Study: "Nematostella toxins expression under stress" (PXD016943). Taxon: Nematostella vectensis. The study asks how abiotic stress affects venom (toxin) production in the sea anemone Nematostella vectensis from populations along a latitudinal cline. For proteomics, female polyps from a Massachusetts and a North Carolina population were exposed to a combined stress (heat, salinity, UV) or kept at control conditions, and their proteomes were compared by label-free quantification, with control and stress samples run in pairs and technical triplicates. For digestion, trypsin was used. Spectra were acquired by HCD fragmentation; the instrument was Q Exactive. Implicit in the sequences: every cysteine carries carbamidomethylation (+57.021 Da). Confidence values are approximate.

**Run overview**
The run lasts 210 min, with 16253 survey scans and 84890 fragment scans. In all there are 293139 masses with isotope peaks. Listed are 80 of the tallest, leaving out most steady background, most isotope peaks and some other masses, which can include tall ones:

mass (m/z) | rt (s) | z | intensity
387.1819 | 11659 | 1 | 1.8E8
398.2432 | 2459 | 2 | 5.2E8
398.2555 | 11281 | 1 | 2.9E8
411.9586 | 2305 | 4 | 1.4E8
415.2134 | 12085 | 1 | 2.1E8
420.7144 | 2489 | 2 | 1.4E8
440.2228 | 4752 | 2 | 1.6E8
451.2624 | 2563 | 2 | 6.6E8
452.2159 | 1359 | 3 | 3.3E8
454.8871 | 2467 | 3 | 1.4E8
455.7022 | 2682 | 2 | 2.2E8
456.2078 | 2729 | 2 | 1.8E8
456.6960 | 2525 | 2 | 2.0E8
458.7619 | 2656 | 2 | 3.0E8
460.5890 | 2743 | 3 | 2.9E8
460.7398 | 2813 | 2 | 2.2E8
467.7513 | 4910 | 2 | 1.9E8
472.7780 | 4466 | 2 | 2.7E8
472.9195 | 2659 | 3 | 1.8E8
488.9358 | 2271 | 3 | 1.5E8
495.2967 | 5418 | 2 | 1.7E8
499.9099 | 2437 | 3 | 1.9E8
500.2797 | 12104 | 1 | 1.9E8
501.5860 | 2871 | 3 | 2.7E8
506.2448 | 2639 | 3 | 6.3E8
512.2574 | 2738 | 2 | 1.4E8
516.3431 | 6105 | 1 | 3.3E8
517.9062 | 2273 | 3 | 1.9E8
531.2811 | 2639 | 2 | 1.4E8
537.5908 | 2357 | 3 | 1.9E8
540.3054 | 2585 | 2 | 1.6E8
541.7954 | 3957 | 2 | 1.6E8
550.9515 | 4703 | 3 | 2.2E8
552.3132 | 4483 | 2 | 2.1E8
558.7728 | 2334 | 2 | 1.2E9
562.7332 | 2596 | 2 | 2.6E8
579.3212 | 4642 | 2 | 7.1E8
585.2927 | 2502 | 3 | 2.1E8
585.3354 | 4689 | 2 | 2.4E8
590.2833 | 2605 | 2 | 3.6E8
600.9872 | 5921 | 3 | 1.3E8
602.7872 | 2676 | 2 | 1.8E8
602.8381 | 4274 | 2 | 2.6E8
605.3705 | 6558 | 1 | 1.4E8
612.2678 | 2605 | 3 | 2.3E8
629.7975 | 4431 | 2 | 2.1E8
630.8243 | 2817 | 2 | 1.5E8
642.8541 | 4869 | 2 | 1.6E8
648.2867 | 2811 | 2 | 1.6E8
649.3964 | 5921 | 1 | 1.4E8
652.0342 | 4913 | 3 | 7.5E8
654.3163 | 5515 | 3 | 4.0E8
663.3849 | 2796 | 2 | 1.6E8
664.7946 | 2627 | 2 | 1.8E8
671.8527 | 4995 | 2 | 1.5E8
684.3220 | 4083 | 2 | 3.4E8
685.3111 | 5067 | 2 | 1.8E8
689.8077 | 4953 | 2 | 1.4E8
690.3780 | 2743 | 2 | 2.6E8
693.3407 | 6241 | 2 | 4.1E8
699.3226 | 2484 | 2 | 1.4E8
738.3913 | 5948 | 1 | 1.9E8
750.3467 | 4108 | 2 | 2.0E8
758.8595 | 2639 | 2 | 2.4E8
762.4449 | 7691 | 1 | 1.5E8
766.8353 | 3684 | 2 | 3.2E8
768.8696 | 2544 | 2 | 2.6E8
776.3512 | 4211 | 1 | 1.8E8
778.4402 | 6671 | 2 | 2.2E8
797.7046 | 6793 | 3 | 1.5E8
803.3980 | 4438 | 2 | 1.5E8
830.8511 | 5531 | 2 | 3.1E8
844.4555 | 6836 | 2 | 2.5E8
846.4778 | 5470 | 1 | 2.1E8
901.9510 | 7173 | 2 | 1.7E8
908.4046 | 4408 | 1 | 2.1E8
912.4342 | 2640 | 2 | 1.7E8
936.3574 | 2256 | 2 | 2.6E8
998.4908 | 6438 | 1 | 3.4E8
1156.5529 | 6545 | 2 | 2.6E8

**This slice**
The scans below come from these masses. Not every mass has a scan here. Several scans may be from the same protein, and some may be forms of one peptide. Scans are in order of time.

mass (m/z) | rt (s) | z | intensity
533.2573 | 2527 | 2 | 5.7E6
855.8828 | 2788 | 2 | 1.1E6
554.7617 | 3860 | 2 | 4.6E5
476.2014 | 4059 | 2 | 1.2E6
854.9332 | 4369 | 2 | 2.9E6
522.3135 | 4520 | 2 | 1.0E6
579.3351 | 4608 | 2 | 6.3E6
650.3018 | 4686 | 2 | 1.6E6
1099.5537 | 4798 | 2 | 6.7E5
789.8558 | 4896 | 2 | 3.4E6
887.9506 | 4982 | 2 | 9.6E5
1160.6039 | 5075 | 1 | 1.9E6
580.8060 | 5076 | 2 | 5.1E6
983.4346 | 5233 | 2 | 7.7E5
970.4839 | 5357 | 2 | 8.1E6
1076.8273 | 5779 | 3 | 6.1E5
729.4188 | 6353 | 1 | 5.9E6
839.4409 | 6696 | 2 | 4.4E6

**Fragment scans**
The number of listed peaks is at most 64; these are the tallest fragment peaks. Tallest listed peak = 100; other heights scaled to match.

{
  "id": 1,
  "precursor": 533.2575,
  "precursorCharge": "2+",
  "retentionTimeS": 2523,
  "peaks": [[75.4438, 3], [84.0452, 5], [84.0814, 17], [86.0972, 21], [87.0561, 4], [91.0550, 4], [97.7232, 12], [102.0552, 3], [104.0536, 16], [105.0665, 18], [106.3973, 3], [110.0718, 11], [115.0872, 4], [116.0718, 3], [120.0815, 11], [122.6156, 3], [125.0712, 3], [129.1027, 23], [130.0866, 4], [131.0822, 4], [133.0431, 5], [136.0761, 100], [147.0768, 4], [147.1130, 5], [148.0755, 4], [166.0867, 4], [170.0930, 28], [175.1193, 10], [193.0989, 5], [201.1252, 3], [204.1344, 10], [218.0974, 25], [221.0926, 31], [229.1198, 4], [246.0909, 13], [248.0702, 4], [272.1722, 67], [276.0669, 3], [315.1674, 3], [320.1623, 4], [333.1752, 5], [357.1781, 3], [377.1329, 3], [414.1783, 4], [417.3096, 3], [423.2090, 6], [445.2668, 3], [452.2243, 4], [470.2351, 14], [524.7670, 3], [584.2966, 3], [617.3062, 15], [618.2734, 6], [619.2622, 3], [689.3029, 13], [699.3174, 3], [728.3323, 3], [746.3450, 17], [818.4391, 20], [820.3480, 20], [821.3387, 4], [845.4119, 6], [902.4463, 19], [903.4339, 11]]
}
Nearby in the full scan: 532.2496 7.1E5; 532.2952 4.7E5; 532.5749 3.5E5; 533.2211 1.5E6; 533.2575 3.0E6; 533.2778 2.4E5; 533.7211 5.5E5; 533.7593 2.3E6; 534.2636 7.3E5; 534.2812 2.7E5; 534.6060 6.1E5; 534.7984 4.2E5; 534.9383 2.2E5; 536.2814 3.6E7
Top hit: YGVEFHEGK (prob. 99%)
Protein: Glutamate dehydrogenase (NEMVEDRAFT_v1g227888, A7RFX2)
Assignments:
Imm-E-H2O: 84.0452
Imm-K-NH3: 84.0814
Imm-E: 102.0552
Imm-H: 110.0718
Imm-F: 120.0815
y1-H2O: 129.1027
y1-NH3: 130.0866
Imm-Y: 136.0761
y1: 147.1130
a2: 193.0989
y2: 204.1344
b2: 221.0926
y3-H2O: 315.1674
b3: 320.1623
y3: 333.1752
int EFH: 414.1783
y7++: 423.2090
y4-H2O: 452.2243
y4: 470.2351
y5: 617.3062
y6-H2O: 728.3323
y6: 746.3450
y7: 845.4119
y8: 902.4463

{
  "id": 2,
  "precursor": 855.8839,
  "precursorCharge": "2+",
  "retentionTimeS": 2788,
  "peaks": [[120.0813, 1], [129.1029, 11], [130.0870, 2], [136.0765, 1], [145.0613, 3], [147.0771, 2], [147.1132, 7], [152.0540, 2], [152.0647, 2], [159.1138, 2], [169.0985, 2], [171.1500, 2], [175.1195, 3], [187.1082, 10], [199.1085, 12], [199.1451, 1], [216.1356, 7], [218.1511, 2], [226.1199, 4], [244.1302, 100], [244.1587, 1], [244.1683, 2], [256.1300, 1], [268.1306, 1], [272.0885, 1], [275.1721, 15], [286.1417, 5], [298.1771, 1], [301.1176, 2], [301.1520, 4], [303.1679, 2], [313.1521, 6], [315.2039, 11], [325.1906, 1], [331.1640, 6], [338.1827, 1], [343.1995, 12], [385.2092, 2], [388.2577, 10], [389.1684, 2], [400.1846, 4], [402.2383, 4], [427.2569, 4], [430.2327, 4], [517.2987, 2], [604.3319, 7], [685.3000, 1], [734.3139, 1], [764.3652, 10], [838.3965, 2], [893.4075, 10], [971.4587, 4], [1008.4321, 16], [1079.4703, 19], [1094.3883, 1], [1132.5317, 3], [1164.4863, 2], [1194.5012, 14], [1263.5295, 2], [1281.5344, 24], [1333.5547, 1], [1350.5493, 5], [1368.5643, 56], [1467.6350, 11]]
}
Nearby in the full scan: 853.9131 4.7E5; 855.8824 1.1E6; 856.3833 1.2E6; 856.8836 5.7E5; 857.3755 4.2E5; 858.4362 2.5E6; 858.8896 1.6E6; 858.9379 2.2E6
Top hit: SGVVSSDADECSELGAK (prob. 99%)
Protein: Gamma-glutamyltransferase (NEMVEDRAFT_v1g189103, A7SF26)
Assignments:
y1-H2O: 129.1029
y1-NH3: 130.0870
b2: 145.0613
y1: 147.1132
int VS-CO: 159.1138
int VS-H2O: 169.0985
int VV-CO: 171.1500
int VS: 187.1082
int VV: 199.1451
a3: 216.1356
y2: 218.1511
b3-H2O: 226.1199
b3: 244.1302
y3: 275.1721
a4: 315.2039
b4-H2O: 325.1906
b4: 343.1995
y4: 388.2577
int VSSD: 389.1684
a5: 402.2383
b5: 430.2327
y5: 517.2987
y6: 604.3319
y14++: 734.3139
y7: 764.3652
y8: 893.4075
y9: 1008.4321
y10: 1079.4703
y11: 1194.5012
y12-H2O: 1263.5295
y12: 1281.5344
y13-H2O: 1350.5493
y13: 1368.5643
y14: 1467.6350

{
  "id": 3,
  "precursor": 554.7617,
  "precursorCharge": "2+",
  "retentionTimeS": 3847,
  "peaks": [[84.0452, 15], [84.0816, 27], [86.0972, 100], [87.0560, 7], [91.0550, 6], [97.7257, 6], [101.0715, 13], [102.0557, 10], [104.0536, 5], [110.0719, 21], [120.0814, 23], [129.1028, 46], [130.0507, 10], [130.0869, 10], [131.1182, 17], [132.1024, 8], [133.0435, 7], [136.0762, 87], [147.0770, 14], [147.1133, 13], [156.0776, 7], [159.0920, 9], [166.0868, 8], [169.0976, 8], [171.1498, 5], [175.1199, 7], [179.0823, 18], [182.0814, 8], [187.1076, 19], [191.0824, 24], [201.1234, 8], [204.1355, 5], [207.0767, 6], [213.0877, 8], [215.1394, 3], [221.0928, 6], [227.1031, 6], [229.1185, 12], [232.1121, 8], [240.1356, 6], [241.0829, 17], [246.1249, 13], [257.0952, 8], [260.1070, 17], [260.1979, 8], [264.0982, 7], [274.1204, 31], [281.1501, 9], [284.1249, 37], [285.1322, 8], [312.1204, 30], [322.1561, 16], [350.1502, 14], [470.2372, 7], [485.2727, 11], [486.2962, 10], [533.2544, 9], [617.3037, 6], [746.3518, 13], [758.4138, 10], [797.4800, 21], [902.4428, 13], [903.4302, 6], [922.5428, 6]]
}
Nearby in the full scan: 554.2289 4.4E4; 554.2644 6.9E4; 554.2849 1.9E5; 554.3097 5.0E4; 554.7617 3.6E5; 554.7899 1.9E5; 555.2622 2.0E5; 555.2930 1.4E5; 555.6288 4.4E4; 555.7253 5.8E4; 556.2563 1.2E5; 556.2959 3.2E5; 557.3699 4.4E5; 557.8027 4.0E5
Relative to scan 1, this peptide measures about 43.01 Da heavier. The peaks in common include scan 1's y1, y2, y4, y5, y6 and y8. Shifted by that mass: scan 1's b2 to 264.0982.
Top hit: [Carbamyl]-YGVEFHEGK (prob. 70%)
Protein: Glutamate dehydrogenase (NEMVEDRAFT_v1g227888, A7RFX2), if the peptide is right
Assignments:
Imm-E-H2O: 84.0452
Imm-K-NH3: 84.0816
Imm-E: 102.0557
Imm-H: 110.0719
Imm-F: 120.0814
y1-H2O: 129.1028
y1-NH3: 130.0869
Imm-Y: 136.0762
y1: 147.1133
a1: 179.0823
y2-NH3: 187.1076
y2: 204.1355
b1: 207.0767
b2: 264.0982
y4: 470.2372
y5: 617.3037
y6: 746.3518
y8: 902.4428

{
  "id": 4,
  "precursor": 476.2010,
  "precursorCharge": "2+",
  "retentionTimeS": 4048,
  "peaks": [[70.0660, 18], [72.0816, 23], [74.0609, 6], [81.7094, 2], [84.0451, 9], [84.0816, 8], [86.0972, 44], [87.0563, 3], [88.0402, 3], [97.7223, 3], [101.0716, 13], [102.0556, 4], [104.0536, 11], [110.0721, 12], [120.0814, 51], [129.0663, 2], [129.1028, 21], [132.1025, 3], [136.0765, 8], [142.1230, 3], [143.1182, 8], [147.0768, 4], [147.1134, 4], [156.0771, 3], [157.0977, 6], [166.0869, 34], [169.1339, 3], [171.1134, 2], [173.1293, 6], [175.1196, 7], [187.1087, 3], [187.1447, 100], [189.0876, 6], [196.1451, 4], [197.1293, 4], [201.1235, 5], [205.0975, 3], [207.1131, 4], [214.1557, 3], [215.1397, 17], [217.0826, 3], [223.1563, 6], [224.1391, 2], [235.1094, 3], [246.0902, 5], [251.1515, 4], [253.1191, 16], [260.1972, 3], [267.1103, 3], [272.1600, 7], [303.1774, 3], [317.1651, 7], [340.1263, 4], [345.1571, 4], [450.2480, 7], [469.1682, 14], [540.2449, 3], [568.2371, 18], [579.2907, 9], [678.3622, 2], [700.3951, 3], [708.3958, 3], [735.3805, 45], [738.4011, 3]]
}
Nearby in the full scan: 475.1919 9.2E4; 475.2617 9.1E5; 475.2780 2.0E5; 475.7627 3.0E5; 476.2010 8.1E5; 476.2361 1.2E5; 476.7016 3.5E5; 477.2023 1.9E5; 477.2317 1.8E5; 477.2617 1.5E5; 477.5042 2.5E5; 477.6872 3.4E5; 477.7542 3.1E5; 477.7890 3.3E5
Top hit: SDHEVMSF (prob. 95%)
Protein: Glutamate dehydrogenase (NEMVEDRAFT_v1g227888, A7RFX2)
Assignments:
Imm-V: 72.0816
Imm-E-H2O: 84.0451
Imm-D: 88.0402
Imm-E: 102.0556
Imm-M: 104.0536
Imm-H: 110.0721
Imm-F: 120.0814
y1: 166.0869
y2-H2O: 235.1094
y2: 253.1191
b3: 340.1263
b4: 469.1682
a5: 540.2449
b5: 568.2371

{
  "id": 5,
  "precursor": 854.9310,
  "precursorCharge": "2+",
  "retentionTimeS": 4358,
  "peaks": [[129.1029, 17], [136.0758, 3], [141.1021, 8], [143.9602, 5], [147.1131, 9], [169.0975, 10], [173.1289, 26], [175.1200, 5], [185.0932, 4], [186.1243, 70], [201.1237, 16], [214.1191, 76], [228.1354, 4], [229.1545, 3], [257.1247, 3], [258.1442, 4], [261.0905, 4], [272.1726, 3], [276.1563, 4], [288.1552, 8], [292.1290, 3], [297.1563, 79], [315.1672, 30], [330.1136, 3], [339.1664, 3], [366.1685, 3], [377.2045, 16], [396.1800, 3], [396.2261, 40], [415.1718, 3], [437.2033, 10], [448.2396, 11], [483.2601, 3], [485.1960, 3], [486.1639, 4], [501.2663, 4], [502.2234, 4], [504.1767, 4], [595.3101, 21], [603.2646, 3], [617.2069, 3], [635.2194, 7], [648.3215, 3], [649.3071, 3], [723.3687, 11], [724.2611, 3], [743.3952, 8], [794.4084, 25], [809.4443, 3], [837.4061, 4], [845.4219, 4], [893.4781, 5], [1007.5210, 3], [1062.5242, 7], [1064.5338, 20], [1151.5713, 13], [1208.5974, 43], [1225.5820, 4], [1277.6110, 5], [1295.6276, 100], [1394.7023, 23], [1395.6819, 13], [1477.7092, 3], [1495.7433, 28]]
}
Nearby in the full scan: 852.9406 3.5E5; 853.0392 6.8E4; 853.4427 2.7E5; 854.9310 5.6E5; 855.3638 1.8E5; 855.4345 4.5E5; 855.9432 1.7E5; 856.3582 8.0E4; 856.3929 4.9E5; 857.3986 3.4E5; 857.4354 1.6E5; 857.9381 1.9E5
Top hit: NVTVSGSGNVAQFATEK (prob. 99%)
Protein: Glutamate dehydrogenase (NEMVEDRAFT_v1g227888, A7RFX2)
Assignments:
y1-H2O: 129.1029
y1: 147.1131
int VT-CO: 173.1289
a2: 186.1243
int VT: 201.1237
b2: 214.1191
y2-H2O: 258.1442
y2: 276.1563
int TVS: 288.1552
b3-H2O: 297.1563
b3: 315.1672
y3: 377.2045
b4-H2O: 396.2261
y4: 448.2396
b5-H2O: 483.2601
b5: 501.2663
y5: 595.3101
y13++: 648.3215
y6: 723.3687
y7: 794.4084
y8: 893.4781
y9: 1007.5210
y10: 1064.5338
y11: 1151.5713
y12: 1208.5974
y13-H2O: 1277.6110
y13: 1295.6276
y14: 1394.7023
y15: 1495.7433

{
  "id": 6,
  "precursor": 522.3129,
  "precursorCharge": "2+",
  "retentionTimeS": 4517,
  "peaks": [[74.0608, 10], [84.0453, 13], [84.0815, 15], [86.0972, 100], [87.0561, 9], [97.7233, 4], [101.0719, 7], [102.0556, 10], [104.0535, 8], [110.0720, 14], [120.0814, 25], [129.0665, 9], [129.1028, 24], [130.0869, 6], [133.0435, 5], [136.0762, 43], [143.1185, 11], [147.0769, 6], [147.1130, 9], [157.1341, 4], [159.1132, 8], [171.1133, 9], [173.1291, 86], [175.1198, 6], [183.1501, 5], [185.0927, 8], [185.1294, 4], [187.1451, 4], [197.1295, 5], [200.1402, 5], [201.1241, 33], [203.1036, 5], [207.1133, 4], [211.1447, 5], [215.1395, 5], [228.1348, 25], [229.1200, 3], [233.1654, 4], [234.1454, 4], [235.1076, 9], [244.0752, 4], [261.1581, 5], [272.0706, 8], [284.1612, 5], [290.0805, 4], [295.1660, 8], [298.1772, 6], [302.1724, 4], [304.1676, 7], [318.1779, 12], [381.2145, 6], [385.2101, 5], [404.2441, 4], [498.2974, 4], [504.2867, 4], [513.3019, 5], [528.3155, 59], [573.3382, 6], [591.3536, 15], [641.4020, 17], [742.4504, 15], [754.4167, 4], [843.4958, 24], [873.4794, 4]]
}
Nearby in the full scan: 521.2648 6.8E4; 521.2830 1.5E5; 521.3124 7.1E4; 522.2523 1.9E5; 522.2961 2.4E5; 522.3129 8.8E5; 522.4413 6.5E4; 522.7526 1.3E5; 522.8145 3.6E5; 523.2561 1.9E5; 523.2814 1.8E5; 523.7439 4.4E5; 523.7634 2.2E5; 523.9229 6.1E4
Top hit: SLTTLPLGGGK (prob. 99%)
Protein: Glutamate dehydrogenase (NEMVEDRAFT_v1g227888, A7RFX2)
Assignments:
Imm-T: 74.0608
Imm-K-NH3: 84.0815
Imm-L/I: 86.0972
y1-H2O: 129.1028
y1-NH3: 130.0869
int LG-CO: 143.1185
y1: 147.1130
int LG: 171.1133
a2: 173.1291
int LP-CO: 183.1501
int TT-H2O: 185.0927
int LT-CO: 187.1451
int LT-H2O: 197.1295
b2: 201.1241
int TT: 203.1036
int LP: 211.1447
int LT: 215.1395
int LGG: 228.1348
y3: 261.1581
b3-H2O: 284.1612
b3: 302.1724
y4: 318.1779
b4-H2O: 385.2101
b5-H2O: 498.2974
p-H2O++: 513.3019
y6: 528.3155
y7: 641.4020
y8: 742.4504
y9: 843.4958

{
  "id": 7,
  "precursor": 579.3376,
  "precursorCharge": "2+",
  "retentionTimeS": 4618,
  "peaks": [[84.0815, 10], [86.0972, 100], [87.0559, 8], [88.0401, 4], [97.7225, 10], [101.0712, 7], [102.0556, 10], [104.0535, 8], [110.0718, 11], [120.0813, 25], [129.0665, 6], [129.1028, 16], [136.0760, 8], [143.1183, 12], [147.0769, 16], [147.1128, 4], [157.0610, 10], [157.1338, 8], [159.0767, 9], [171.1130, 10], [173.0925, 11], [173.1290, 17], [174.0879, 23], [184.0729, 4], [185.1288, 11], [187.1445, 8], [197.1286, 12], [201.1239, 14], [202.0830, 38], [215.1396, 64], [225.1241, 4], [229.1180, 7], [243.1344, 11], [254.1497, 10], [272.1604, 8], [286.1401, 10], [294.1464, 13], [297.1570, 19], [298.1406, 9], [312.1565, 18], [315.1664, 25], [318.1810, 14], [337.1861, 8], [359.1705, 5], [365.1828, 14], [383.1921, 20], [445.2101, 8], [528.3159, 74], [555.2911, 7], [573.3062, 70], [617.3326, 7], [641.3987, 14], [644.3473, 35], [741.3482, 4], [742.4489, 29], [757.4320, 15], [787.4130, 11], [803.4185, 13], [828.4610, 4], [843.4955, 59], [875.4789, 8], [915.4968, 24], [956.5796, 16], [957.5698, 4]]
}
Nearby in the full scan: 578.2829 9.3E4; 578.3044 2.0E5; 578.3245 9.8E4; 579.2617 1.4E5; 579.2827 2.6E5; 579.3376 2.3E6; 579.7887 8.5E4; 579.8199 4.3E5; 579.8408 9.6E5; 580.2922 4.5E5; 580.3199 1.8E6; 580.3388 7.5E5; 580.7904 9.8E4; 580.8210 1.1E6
Relative to scan 6, the neutral mass is about 114.05 Da heavier. The peaks in common include scan 6's y1, y4, y6, y7, y8 and y9. Shifted by that mass: that scan's b2 to 315.1664 (b3 here).
Top hit: NSLTTLPLGGGK (prob. 90%)
Protein: Glutamate dehydrogenase (NEMVEDRAFT_v1g227888, A7RFX2)
Assignments:
Imm-K-NH3: 84.0815
Imm-L/I: 86.0972
a1: 87.0559
y1-H2O: 129.1028
y1: 147.1128
a2: 174.0879
b2-H2O: 184.0729
b2: 202.0830
b3-H2O: 297.1570
b3-NH3: 298.1406
b3: 315.1664
y4: 318.1810
y6: 528.3159
y7: 641.3987
y8: 742.4489
y9: 843.4955
y10: 956.5796
Looks chimeric with: EISALAPPTMK (2+), giving b2 243.1344, y5 573.3062, y6 644.3473, y7 757.4320, y8 828.4610, y9 915.4968

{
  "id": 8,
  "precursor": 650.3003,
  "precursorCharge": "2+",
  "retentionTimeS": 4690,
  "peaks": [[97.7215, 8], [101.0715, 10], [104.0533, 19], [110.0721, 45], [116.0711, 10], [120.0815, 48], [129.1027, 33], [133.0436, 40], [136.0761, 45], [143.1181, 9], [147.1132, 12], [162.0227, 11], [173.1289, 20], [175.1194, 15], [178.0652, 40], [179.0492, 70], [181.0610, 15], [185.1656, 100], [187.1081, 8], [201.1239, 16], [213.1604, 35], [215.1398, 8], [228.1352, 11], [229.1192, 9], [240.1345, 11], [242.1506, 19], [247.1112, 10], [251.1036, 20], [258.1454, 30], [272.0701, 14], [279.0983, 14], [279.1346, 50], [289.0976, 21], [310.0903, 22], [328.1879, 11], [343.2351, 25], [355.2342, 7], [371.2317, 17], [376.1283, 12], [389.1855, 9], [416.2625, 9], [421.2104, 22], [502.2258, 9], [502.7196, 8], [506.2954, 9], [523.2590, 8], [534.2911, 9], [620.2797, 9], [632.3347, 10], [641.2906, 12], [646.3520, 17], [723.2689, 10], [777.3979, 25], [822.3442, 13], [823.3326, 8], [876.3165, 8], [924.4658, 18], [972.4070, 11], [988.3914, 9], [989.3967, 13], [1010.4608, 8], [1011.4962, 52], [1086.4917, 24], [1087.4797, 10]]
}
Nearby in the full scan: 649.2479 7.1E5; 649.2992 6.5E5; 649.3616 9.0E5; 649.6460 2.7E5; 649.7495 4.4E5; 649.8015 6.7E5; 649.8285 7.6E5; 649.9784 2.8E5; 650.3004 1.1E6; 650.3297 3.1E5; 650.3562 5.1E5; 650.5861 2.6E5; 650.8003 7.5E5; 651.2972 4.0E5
Top hit: CQSFMTELQR (prob. 99%)
Protein: Glutamate dehydrogenase (NEMVEDRAFT_v1g227888, A7RFX2)
Assignments:
Imm-Q: 101.0715
Imm-M: 104.0533
Imm-F: 120.0815
a1: 133.0436
y1: 175.1194
b2-NH3: 272.0701
b2: 289.0976
b3: 376.1283
y3: 416.2625
p-H2O++: 641.2906
y5: 646.3520
y6: 777.3979
y7: 924.4658
y8: 1011.4962

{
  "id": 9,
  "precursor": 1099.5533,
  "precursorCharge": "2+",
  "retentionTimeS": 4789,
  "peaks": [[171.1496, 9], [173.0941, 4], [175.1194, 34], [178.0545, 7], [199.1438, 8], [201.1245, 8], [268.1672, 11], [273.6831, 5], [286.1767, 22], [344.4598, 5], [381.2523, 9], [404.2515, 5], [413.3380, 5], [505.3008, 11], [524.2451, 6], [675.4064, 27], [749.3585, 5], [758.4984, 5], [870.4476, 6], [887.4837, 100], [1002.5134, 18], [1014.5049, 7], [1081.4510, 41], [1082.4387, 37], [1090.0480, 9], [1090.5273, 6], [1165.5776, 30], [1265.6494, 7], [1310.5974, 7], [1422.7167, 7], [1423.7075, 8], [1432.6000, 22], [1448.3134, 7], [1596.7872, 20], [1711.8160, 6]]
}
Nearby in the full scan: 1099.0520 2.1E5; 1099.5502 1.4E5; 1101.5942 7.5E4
Top hit: VVSLSDSSGTVYDPDGITKEK picked at isotope +1 (prob. 99%)
Protein: Glutamate dehydrogenase (NEMVEDRAFT_v1g227888, A7RFX2)
Assignments:
a2: 171.1496
b2: 199.1438
int SL: 201.1245
b3-H2O: 268.1672
b3: 286.1767
b4-H2O: 381.2523
y3: 404.2515
y4: 505.3008
y6: 675.4064
y8: 887.4837
y9: 1002.5134
b11-H2O: 1014.5049
p-H2O++: 1090.0480
p-NH3++: 1090.5273
y10: 1165.5776
y13: 1422.7167
y15: 1596.7872
y16: 1711.8160

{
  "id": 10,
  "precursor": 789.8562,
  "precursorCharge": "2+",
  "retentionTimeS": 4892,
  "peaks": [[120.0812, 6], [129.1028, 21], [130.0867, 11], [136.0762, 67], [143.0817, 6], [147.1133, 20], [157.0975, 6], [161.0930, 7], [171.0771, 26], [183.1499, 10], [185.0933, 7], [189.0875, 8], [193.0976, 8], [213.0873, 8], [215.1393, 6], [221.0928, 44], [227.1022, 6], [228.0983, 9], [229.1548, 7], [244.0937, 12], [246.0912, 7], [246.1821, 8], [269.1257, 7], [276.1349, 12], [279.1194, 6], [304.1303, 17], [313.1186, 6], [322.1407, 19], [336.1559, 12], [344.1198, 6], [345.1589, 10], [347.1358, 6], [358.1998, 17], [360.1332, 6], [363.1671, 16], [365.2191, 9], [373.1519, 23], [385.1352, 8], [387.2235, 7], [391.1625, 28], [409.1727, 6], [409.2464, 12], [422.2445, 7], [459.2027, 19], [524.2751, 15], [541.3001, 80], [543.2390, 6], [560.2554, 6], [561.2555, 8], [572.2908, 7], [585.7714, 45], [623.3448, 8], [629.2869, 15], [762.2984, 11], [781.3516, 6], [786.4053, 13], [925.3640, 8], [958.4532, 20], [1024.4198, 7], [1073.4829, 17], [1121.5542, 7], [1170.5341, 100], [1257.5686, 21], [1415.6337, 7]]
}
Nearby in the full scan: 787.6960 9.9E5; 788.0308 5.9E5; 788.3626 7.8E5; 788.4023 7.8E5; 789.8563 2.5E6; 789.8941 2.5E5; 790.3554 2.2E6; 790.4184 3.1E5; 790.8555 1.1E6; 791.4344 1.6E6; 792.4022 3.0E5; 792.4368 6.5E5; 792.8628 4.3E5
Top hit: YGTSPDGDYVDYVK (prob. 99%)
Protein: Glutamate dehydrogenase (NEMVEDRAFT_v1g227888, A7RFX2)
Assignments:
y1-H2O: 129.1028
y1-NH3: 130.0867
Imm-Y: 136.0762
y1: 147.1133
int SP-CO: 157.0975
int TS-CO: 161.0930
int TS-H2O: 171.0771
int SP: 185.0933
int TS: 189.0875
a2: 193.0976
int PD: 213.0873
b2: 221.0928
y2-NH3: 229.1548
y2: 246.1821
b3-H2O: 304.1303
b3: 322.1407
int PDGD: 385.1352
b4-H2O: 391.1625
b4: 409.1727
y3: 409.2464
y4: 524.2751
y10++: 585.7714
y5: 623.3448
y11++: 629.2869
y6: 786.4053
y8: 958.4532
y9: 1073.4829
y10: 1170.5341
y11: 1257.5686
y13: 1415.6337

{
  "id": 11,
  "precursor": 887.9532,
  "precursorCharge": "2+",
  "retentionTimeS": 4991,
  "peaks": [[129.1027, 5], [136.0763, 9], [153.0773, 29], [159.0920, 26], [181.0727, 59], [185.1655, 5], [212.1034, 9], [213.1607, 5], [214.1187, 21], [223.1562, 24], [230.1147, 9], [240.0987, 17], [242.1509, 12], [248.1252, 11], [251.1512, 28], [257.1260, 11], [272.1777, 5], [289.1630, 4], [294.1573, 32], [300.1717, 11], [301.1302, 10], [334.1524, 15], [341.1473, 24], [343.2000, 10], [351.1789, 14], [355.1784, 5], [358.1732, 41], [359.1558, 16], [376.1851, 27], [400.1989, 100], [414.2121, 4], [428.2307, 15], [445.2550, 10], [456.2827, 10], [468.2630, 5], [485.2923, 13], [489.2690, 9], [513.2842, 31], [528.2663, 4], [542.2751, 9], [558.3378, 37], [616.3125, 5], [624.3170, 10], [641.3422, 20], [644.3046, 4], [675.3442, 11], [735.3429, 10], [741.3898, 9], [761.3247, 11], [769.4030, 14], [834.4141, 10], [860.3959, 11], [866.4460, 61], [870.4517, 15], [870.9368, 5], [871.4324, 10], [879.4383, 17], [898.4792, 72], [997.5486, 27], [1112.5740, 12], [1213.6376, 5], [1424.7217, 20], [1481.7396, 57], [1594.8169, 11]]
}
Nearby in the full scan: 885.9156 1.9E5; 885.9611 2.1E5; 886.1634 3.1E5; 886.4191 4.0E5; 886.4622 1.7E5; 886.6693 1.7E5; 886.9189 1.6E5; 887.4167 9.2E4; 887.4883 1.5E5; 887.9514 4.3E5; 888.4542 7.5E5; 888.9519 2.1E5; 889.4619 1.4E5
Top hit: [Carbamyl]-HIGPNTDVPAGDIGVGGR (prob. 90%)
Protein: Glutamate dehydrogenase (NEMVEDRAFT_v1g227888, A7RFX2)
Assignments:
a1: 153.0773
b1: 181.0727
int GVG: 214.1187
y3: 289.1630
b2: 294.1573
int PAGD: 341.1473
b3: 351.1789
y5-NH3: 428.2307
y5: 445.2550
y6: 558.3378
b7-NH3: 761.3247
b8-NH3: 860.3959
p-NH3++: 879.4383
y10: 898.4792
y11: 997.5486
y12: 1112.5740
y15: 1424.7217
y16: 1481.7396
y17: 1594.8169

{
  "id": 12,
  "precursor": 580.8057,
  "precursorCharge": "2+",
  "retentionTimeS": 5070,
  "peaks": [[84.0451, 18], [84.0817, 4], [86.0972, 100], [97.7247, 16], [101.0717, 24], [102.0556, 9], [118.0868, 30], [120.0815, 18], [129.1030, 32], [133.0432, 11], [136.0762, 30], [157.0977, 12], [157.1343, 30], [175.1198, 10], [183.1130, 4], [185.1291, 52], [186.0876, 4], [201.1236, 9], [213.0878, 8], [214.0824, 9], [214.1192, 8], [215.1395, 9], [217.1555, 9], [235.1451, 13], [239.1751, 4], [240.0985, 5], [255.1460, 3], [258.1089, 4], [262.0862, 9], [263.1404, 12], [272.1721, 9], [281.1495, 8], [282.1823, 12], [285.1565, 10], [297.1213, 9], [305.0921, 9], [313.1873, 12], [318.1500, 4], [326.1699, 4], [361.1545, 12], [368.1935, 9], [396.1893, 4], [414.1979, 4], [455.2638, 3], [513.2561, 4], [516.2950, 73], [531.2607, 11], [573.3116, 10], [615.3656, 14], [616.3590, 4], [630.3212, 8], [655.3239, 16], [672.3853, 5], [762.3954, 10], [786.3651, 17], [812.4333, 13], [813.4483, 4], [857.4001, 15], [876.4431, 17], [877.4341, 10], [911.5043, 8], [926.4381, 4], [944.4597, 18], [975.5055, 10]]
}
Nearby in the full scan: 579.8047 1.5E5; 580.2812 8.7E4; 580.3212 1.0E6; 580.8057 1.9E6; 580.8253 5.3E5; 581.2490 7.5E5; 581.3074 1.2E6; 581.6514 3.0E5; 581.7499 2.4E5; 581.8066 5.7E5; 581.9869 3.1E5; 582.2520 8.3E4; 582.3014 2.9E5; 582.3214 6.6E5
Top hit: IAQSMVEQGVV (prob. 99%)
Protein: Glutamate dehydrogenase (NEMVEDRAFT_v1g227888, A7RFX2)
Assignments:
Imm-E-H2O: 84.0451
Imm-L/I: 86.0972
Imm-Q: 101.0717
Imm-E: 102.0556
y1: 118.0868
a2: 157.1343
b2: 185.1291
y2: 217.1555
int QGV: 285.1565
b3: 313.1873
int SMV: 318.1500
int VEQG: 414.1979
b5-H2O: 513.2561
b5: 531.2607
b9-H2O: 926.4381
b9: 944.4597

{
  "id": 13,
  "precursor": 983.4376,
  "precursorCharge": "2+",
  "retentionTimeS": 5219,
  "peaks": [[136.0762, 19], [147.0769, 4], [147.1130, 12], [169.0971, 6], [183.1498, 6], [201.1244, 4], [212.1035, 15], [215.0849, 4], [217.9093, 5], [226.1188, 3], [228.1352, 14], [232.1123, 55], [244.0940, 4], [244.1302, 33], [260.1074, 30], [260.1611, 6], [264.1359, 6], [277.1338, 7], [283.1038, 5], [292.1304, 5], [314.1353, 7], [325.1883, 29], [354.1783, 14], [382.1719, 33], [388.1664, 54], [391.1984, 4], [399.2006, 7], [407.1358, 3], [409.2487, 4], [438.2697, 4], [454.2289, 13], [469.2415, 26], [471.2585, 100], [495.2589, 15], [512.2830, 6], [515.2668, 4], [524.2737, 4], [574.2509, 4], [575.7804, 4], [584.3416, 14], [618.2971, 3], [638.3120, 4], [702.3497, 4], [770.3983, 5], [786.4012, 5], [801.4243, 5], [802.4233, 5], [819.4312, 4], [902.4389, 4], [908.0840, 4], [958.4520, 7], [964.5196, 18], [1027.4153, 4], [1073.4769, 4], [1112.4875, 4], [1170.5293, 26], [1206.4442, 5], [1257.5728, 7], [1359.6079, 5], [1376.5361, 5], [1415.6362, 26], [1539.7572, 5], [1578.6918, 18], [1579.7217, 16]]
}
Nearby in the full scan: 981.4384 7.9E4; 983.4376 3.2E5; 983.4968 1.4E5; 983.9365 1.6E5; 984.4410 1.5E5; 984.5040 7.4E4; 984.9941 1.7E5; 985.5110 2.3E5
Relative to scan 10, this peptide measures about 387.16 Da heavier. Recurring here: scan 10's y3, y4, y6, y8, y9, y10, y11 and y13.
Top hit: CVQYGTSPDGDYVDYVK (prob. 99%)
Protein: Glutamate dehydrogenase (NEMVEDRAFT_v1g227888, A7RFX2)
Assignments:
Imm-Y: 136.0762
y1: 147.1130
a2: 232.1123
b2: 260.1074
b3: 388.1664
int VQY: 391.1984
y3: 409.2487
y4: 524.2737
y6: 786.4012
y8: 958.4520
y9: 1073.4769
y10: 1170.5293
y11: 1257.5728
y13: 1415.6362
y14: 1578.6918

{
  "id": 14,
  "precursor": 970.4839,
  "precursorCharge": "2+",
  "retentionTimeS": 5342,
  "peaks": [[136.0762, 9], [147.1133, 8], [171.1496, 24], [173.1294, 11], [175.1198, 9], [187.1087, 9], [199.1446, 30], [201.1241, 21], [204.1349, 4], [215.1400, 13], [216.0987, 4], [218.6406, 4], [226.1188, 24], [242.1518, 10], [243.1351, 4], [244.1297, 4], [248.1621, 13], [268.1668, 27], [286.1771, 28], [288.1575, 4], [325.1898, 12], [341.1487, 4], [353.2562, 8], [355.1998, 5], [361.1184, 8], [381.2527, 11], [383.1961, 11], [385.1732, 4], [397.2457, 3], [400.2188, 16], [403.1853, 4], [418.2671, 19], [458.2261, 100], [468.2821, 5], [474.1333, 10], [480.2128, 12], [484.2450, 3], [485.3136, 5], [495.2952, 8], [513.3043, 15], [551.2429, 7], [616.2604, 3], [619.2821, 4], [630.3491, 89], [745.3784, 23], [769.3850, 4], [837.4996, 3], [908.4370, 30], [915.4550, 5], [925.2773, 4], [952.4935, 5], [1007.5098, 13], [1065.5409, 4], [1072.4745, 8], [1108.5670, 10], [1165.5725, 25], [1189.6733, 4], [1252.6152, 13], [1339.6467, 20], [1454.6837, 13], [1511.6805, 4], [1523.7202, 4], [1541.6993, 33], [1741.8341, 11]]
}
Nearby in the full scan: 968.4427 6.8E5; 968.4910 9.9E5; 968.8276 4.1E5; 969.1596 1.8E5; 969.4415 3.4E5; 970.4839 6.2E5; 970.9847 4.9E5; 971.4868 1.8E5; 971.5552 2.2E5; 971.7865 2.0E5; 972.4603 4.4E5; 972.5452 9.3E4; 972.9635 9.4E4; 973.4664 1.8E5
Top hit: VVSLSDSSGTVYDPDGITK (prob. 99%)
Protein: Glutamate dehydrogenase (NEMVEDRAFT_v1g227888, A7RFX2)
Assignments:
Imm-Y: 136.0762
y1: 147.1133
a2: 171.1496
int SL-CO: 173.1294
int VS: 187.1087
b2: 199.1446
int SL: 201.1241
int IT: 215.1400
y2: 248.1621
b3-H2O: 268.1668
b3: 286.1771
int SLS: 288.1575
b4-H2O: 381.2527
int PDGI: 383.1961
int SLSD: 403.1853
y4: 418.2671
b5-H2O: 468.2821
int PDGIT: 484.2450
y6: 630.3491
y7: 745.3784
y8: 908.4370
b10-H2O: 915.4550
y9: 1007.5098
y10: 1108.5670
y11: 1165.5725
y12: 1252.6152
y13: 1339.6467
y14: 1454.6837
y15: 1541.6993
y17: 1741.8341

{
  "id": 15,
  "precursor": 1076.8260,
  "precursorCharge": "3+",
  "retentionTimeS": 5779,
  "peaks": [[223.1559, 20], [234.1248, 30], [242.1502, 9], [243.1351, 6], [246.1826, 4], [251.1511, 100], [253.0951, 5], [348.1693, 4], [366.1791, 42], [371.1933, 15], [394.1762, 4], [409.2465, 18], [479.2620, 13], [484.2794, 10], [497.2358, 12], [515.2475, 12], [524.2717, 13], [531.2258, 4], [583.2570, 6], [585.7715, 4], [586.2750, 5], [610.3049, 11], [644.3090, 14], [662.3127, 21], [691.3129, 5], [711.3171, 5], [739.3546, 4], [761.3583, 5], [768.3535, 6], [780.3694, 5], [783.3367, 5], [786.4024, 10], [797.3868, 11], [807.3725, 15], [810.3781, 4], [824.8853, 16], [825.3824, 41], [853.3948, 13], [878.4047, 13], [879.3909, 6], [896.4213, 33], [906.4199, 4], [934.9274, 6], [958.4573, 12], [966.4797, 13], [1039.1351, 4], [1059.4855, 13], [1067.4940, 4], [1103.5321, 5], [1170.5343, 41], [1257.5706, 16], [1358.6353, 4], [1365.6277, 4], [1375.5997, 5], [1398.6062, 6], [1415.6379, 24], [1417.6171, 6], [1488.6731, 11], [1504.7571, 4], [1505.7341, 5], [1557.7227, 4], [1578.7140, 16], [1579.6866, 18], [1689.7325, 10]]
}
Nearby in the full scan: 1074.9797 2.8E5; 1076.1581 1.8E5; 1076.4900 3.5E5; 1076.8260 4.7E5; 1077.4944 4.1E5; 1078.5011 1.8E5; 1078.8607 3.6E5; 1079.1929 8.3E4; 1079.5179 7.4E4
Top hit: LHDIMENIHGTCVQYGTSPDGDYVDYVK picked at isotope +2 (prob. 99%)
Protein: Glutamate dehydrogenase (NEMVEDRAFT_v1g227888, A7RFX2)
Assignments:
a2: 223.1559
y2: 246.1826
b2: 251.1511
int HD: 253.0951
b3-H2O: 348.1693
b3: 366.1791
y3: 409.2465
b4: 479.2620
y4: 524.2717
y10++: 585.7715
y10++ 13C: 586.2750
b5: 610.3049
b12++: 711.3171
b6: 739.3546
y6: 786.4024
b14++: 824.8853
b14++ 13C: 825.3824
b7: 853.3948
b15++: 906.4199
b16++: 934.9274
y8: 958.4573
b8: 966.4797
b9: 1103.5321
y10: 1170.5343
y11: 1257.5706
y12: 1358.6353
y13-NH3: 1398.6062
y13: 1415.6379
y26++: 1488.6731
y14: 1578.7140
y15-NH3: 1689.7325

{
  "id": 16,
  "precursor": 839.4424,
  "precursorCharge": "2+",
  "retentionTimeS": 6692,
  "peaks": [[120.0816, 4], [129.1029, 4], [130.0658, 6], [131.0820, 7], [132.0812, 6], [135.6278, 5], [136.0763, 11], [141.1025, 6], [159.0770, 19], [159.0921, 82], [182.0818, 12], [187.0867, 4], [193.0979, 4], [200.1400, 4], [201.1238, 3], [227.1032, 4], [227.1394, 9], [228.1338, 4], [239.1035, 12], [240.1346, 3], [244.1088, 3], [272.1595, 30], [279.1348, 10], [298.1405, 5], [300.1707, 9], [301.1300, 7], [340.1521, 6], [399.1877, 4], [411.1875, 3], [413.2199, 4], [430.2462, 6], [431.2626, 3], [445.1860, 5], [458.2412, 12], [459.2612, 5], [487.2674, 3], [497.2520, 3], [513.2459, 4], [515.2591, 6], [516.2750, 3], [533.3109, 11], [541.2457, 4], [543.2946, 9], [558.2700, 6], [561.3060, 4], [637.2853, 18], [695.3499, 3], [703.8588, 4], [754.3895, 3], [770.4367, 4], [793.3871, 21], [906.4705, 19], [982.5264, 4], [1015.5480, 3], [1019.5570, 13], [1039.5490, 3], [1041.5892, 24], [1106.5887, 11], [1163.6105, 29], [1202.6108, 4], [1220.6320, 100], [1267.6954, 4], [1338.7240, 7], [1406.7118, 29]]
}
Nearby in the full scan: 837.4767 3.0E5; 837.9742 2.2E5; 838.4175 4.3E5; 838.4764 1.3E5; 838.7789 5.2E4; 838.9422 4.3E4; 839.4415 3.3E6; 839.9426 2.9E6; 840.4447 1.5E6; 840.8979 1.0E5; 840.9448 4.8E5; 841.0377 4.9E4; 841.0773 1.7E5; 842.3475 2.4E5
Top hit: SALWGGSLLRPEATGY (prob. 99%)
Protein: Glutamate dehydrogenase (NEMVEDRAFT_v1g227888, A7RFX2)
Assignments:
a2: 131.0820
Imm-Y: 136.0763
b2: 159.0770
Imm-W: 159.0921
y1: 182.0818
int SL: 201.1238
int PE: 227.1032
y2: 239.1035
int WG: 244.1088
b3: 272.1595
int PEA: 298.1405
int LW: 300.1707
int WGG: 301.1300
y3: 340.1521
int PEAT: 399.1877
y4: 411.1875
a4: 430.2462
b4: 458.2412
a5: 487.2674
b5-H2O: 497.2520
b5: 515.2591
b11-NH3++: 561.3060
y6: 637.2853
y13-NH3++: 695.3499
y13++: 703.8588
b8-H2O: 754.3895
y7: 793.3871
y8: 906.4705
y9: 1019.5570
b10: 1041.5892
y10: 1106.5887
y11: 1163.6105
y12-H2O: 1202.6108
y12: 1220.6320
b12: 1267.6954
b13: 1338.7240
y13: 1406.7118

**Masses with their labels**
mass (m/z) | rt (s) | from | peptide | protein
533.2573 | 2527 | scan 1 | YGVEFHEGK | Glutamate dehydrogenase (A7RFX2)
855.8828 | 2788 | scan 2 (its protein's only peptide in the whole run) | SGVVSSDADECSELGAK | Gamma-glutamyltransferase (A7SF26) (rests on one peptide)
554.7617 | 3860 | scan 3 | [Carbamyl]-YGVEFHEGK (uncertain) | Glutamate dehydrogenase (A7RFX2), if the peptide is right
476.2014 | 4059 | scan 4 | SDHEVMSF | Glutamate dehydrogenase (A7RFX2)
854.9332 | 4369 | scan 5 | NVTVSGSGNVAQFATEK | Glutamate dehydrogenase (A7RFX2)
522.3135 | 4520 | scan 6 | SLTTLPLGGGK | Glutamate dehydrogenase (A7RFX2)
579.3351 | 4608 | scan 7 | NSLTTLPLGGGK | Glutamate dehydrogenase (A7RFX2)
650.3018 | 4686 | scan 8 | CQSFMTELQR | Glutamate dehydrogenase (A7RFX2)
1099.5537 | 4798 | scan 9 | VVSLSDSSGTVYDPDGITKEK picked at isotope +1 | Glutamate dehydrogenase (A7RFX2)
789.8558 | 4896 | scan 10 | YGTSPDGDYVDYVK | Glutamate dehydrogenase (A7RFX2)
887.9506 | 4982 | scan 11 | [Carbamyl]-HIGPNTDVPAGDIGVGGR | Glutamate dehydrogenase (A7RFX2)
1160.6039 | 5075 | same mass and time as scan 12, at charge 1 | IAQSMVEQGVV | Glutamate dehydrogenase (A7RFX2)
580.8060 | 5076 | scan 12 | IAQSMVEQGVV | Glutamate dehydrogenase (A7RFX2)
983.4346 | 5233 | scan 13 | CVQYGTSPDGDYVDYVK | Glutamate dehydrogenase (A7RFX2)
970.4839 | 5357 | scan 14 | VVSLSDSSGTVYDPDGITK | Glutamate dehydrogenase (A7RFX2)
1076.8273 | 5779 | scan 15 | LHDIMENIHGTCVQYGTSPDGDYVDYVK picked at isotope +2 | Glutamate dehydrogenase (A7RFX2)
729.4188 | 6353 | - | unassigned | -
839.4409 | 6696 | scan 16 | SALWGGSLLRPEATGY | Glutamate dehydrogenase (A7RFX2)

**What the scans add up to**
- Scans 1, 4, 5, 6, 7, 8, 9, 10, 11, 12, 13, 14, 15 and 16: 14 peptides of Glutamate dehydrogenase (NEMVEDRAFT_v1g227888, A7RFX2). These scans cover residues 123-134, 145-180, 204-219, 240-256, 264-284, 306-314, 408-435 and 445-455 of its 455 residues. Scan 3 may belong here too.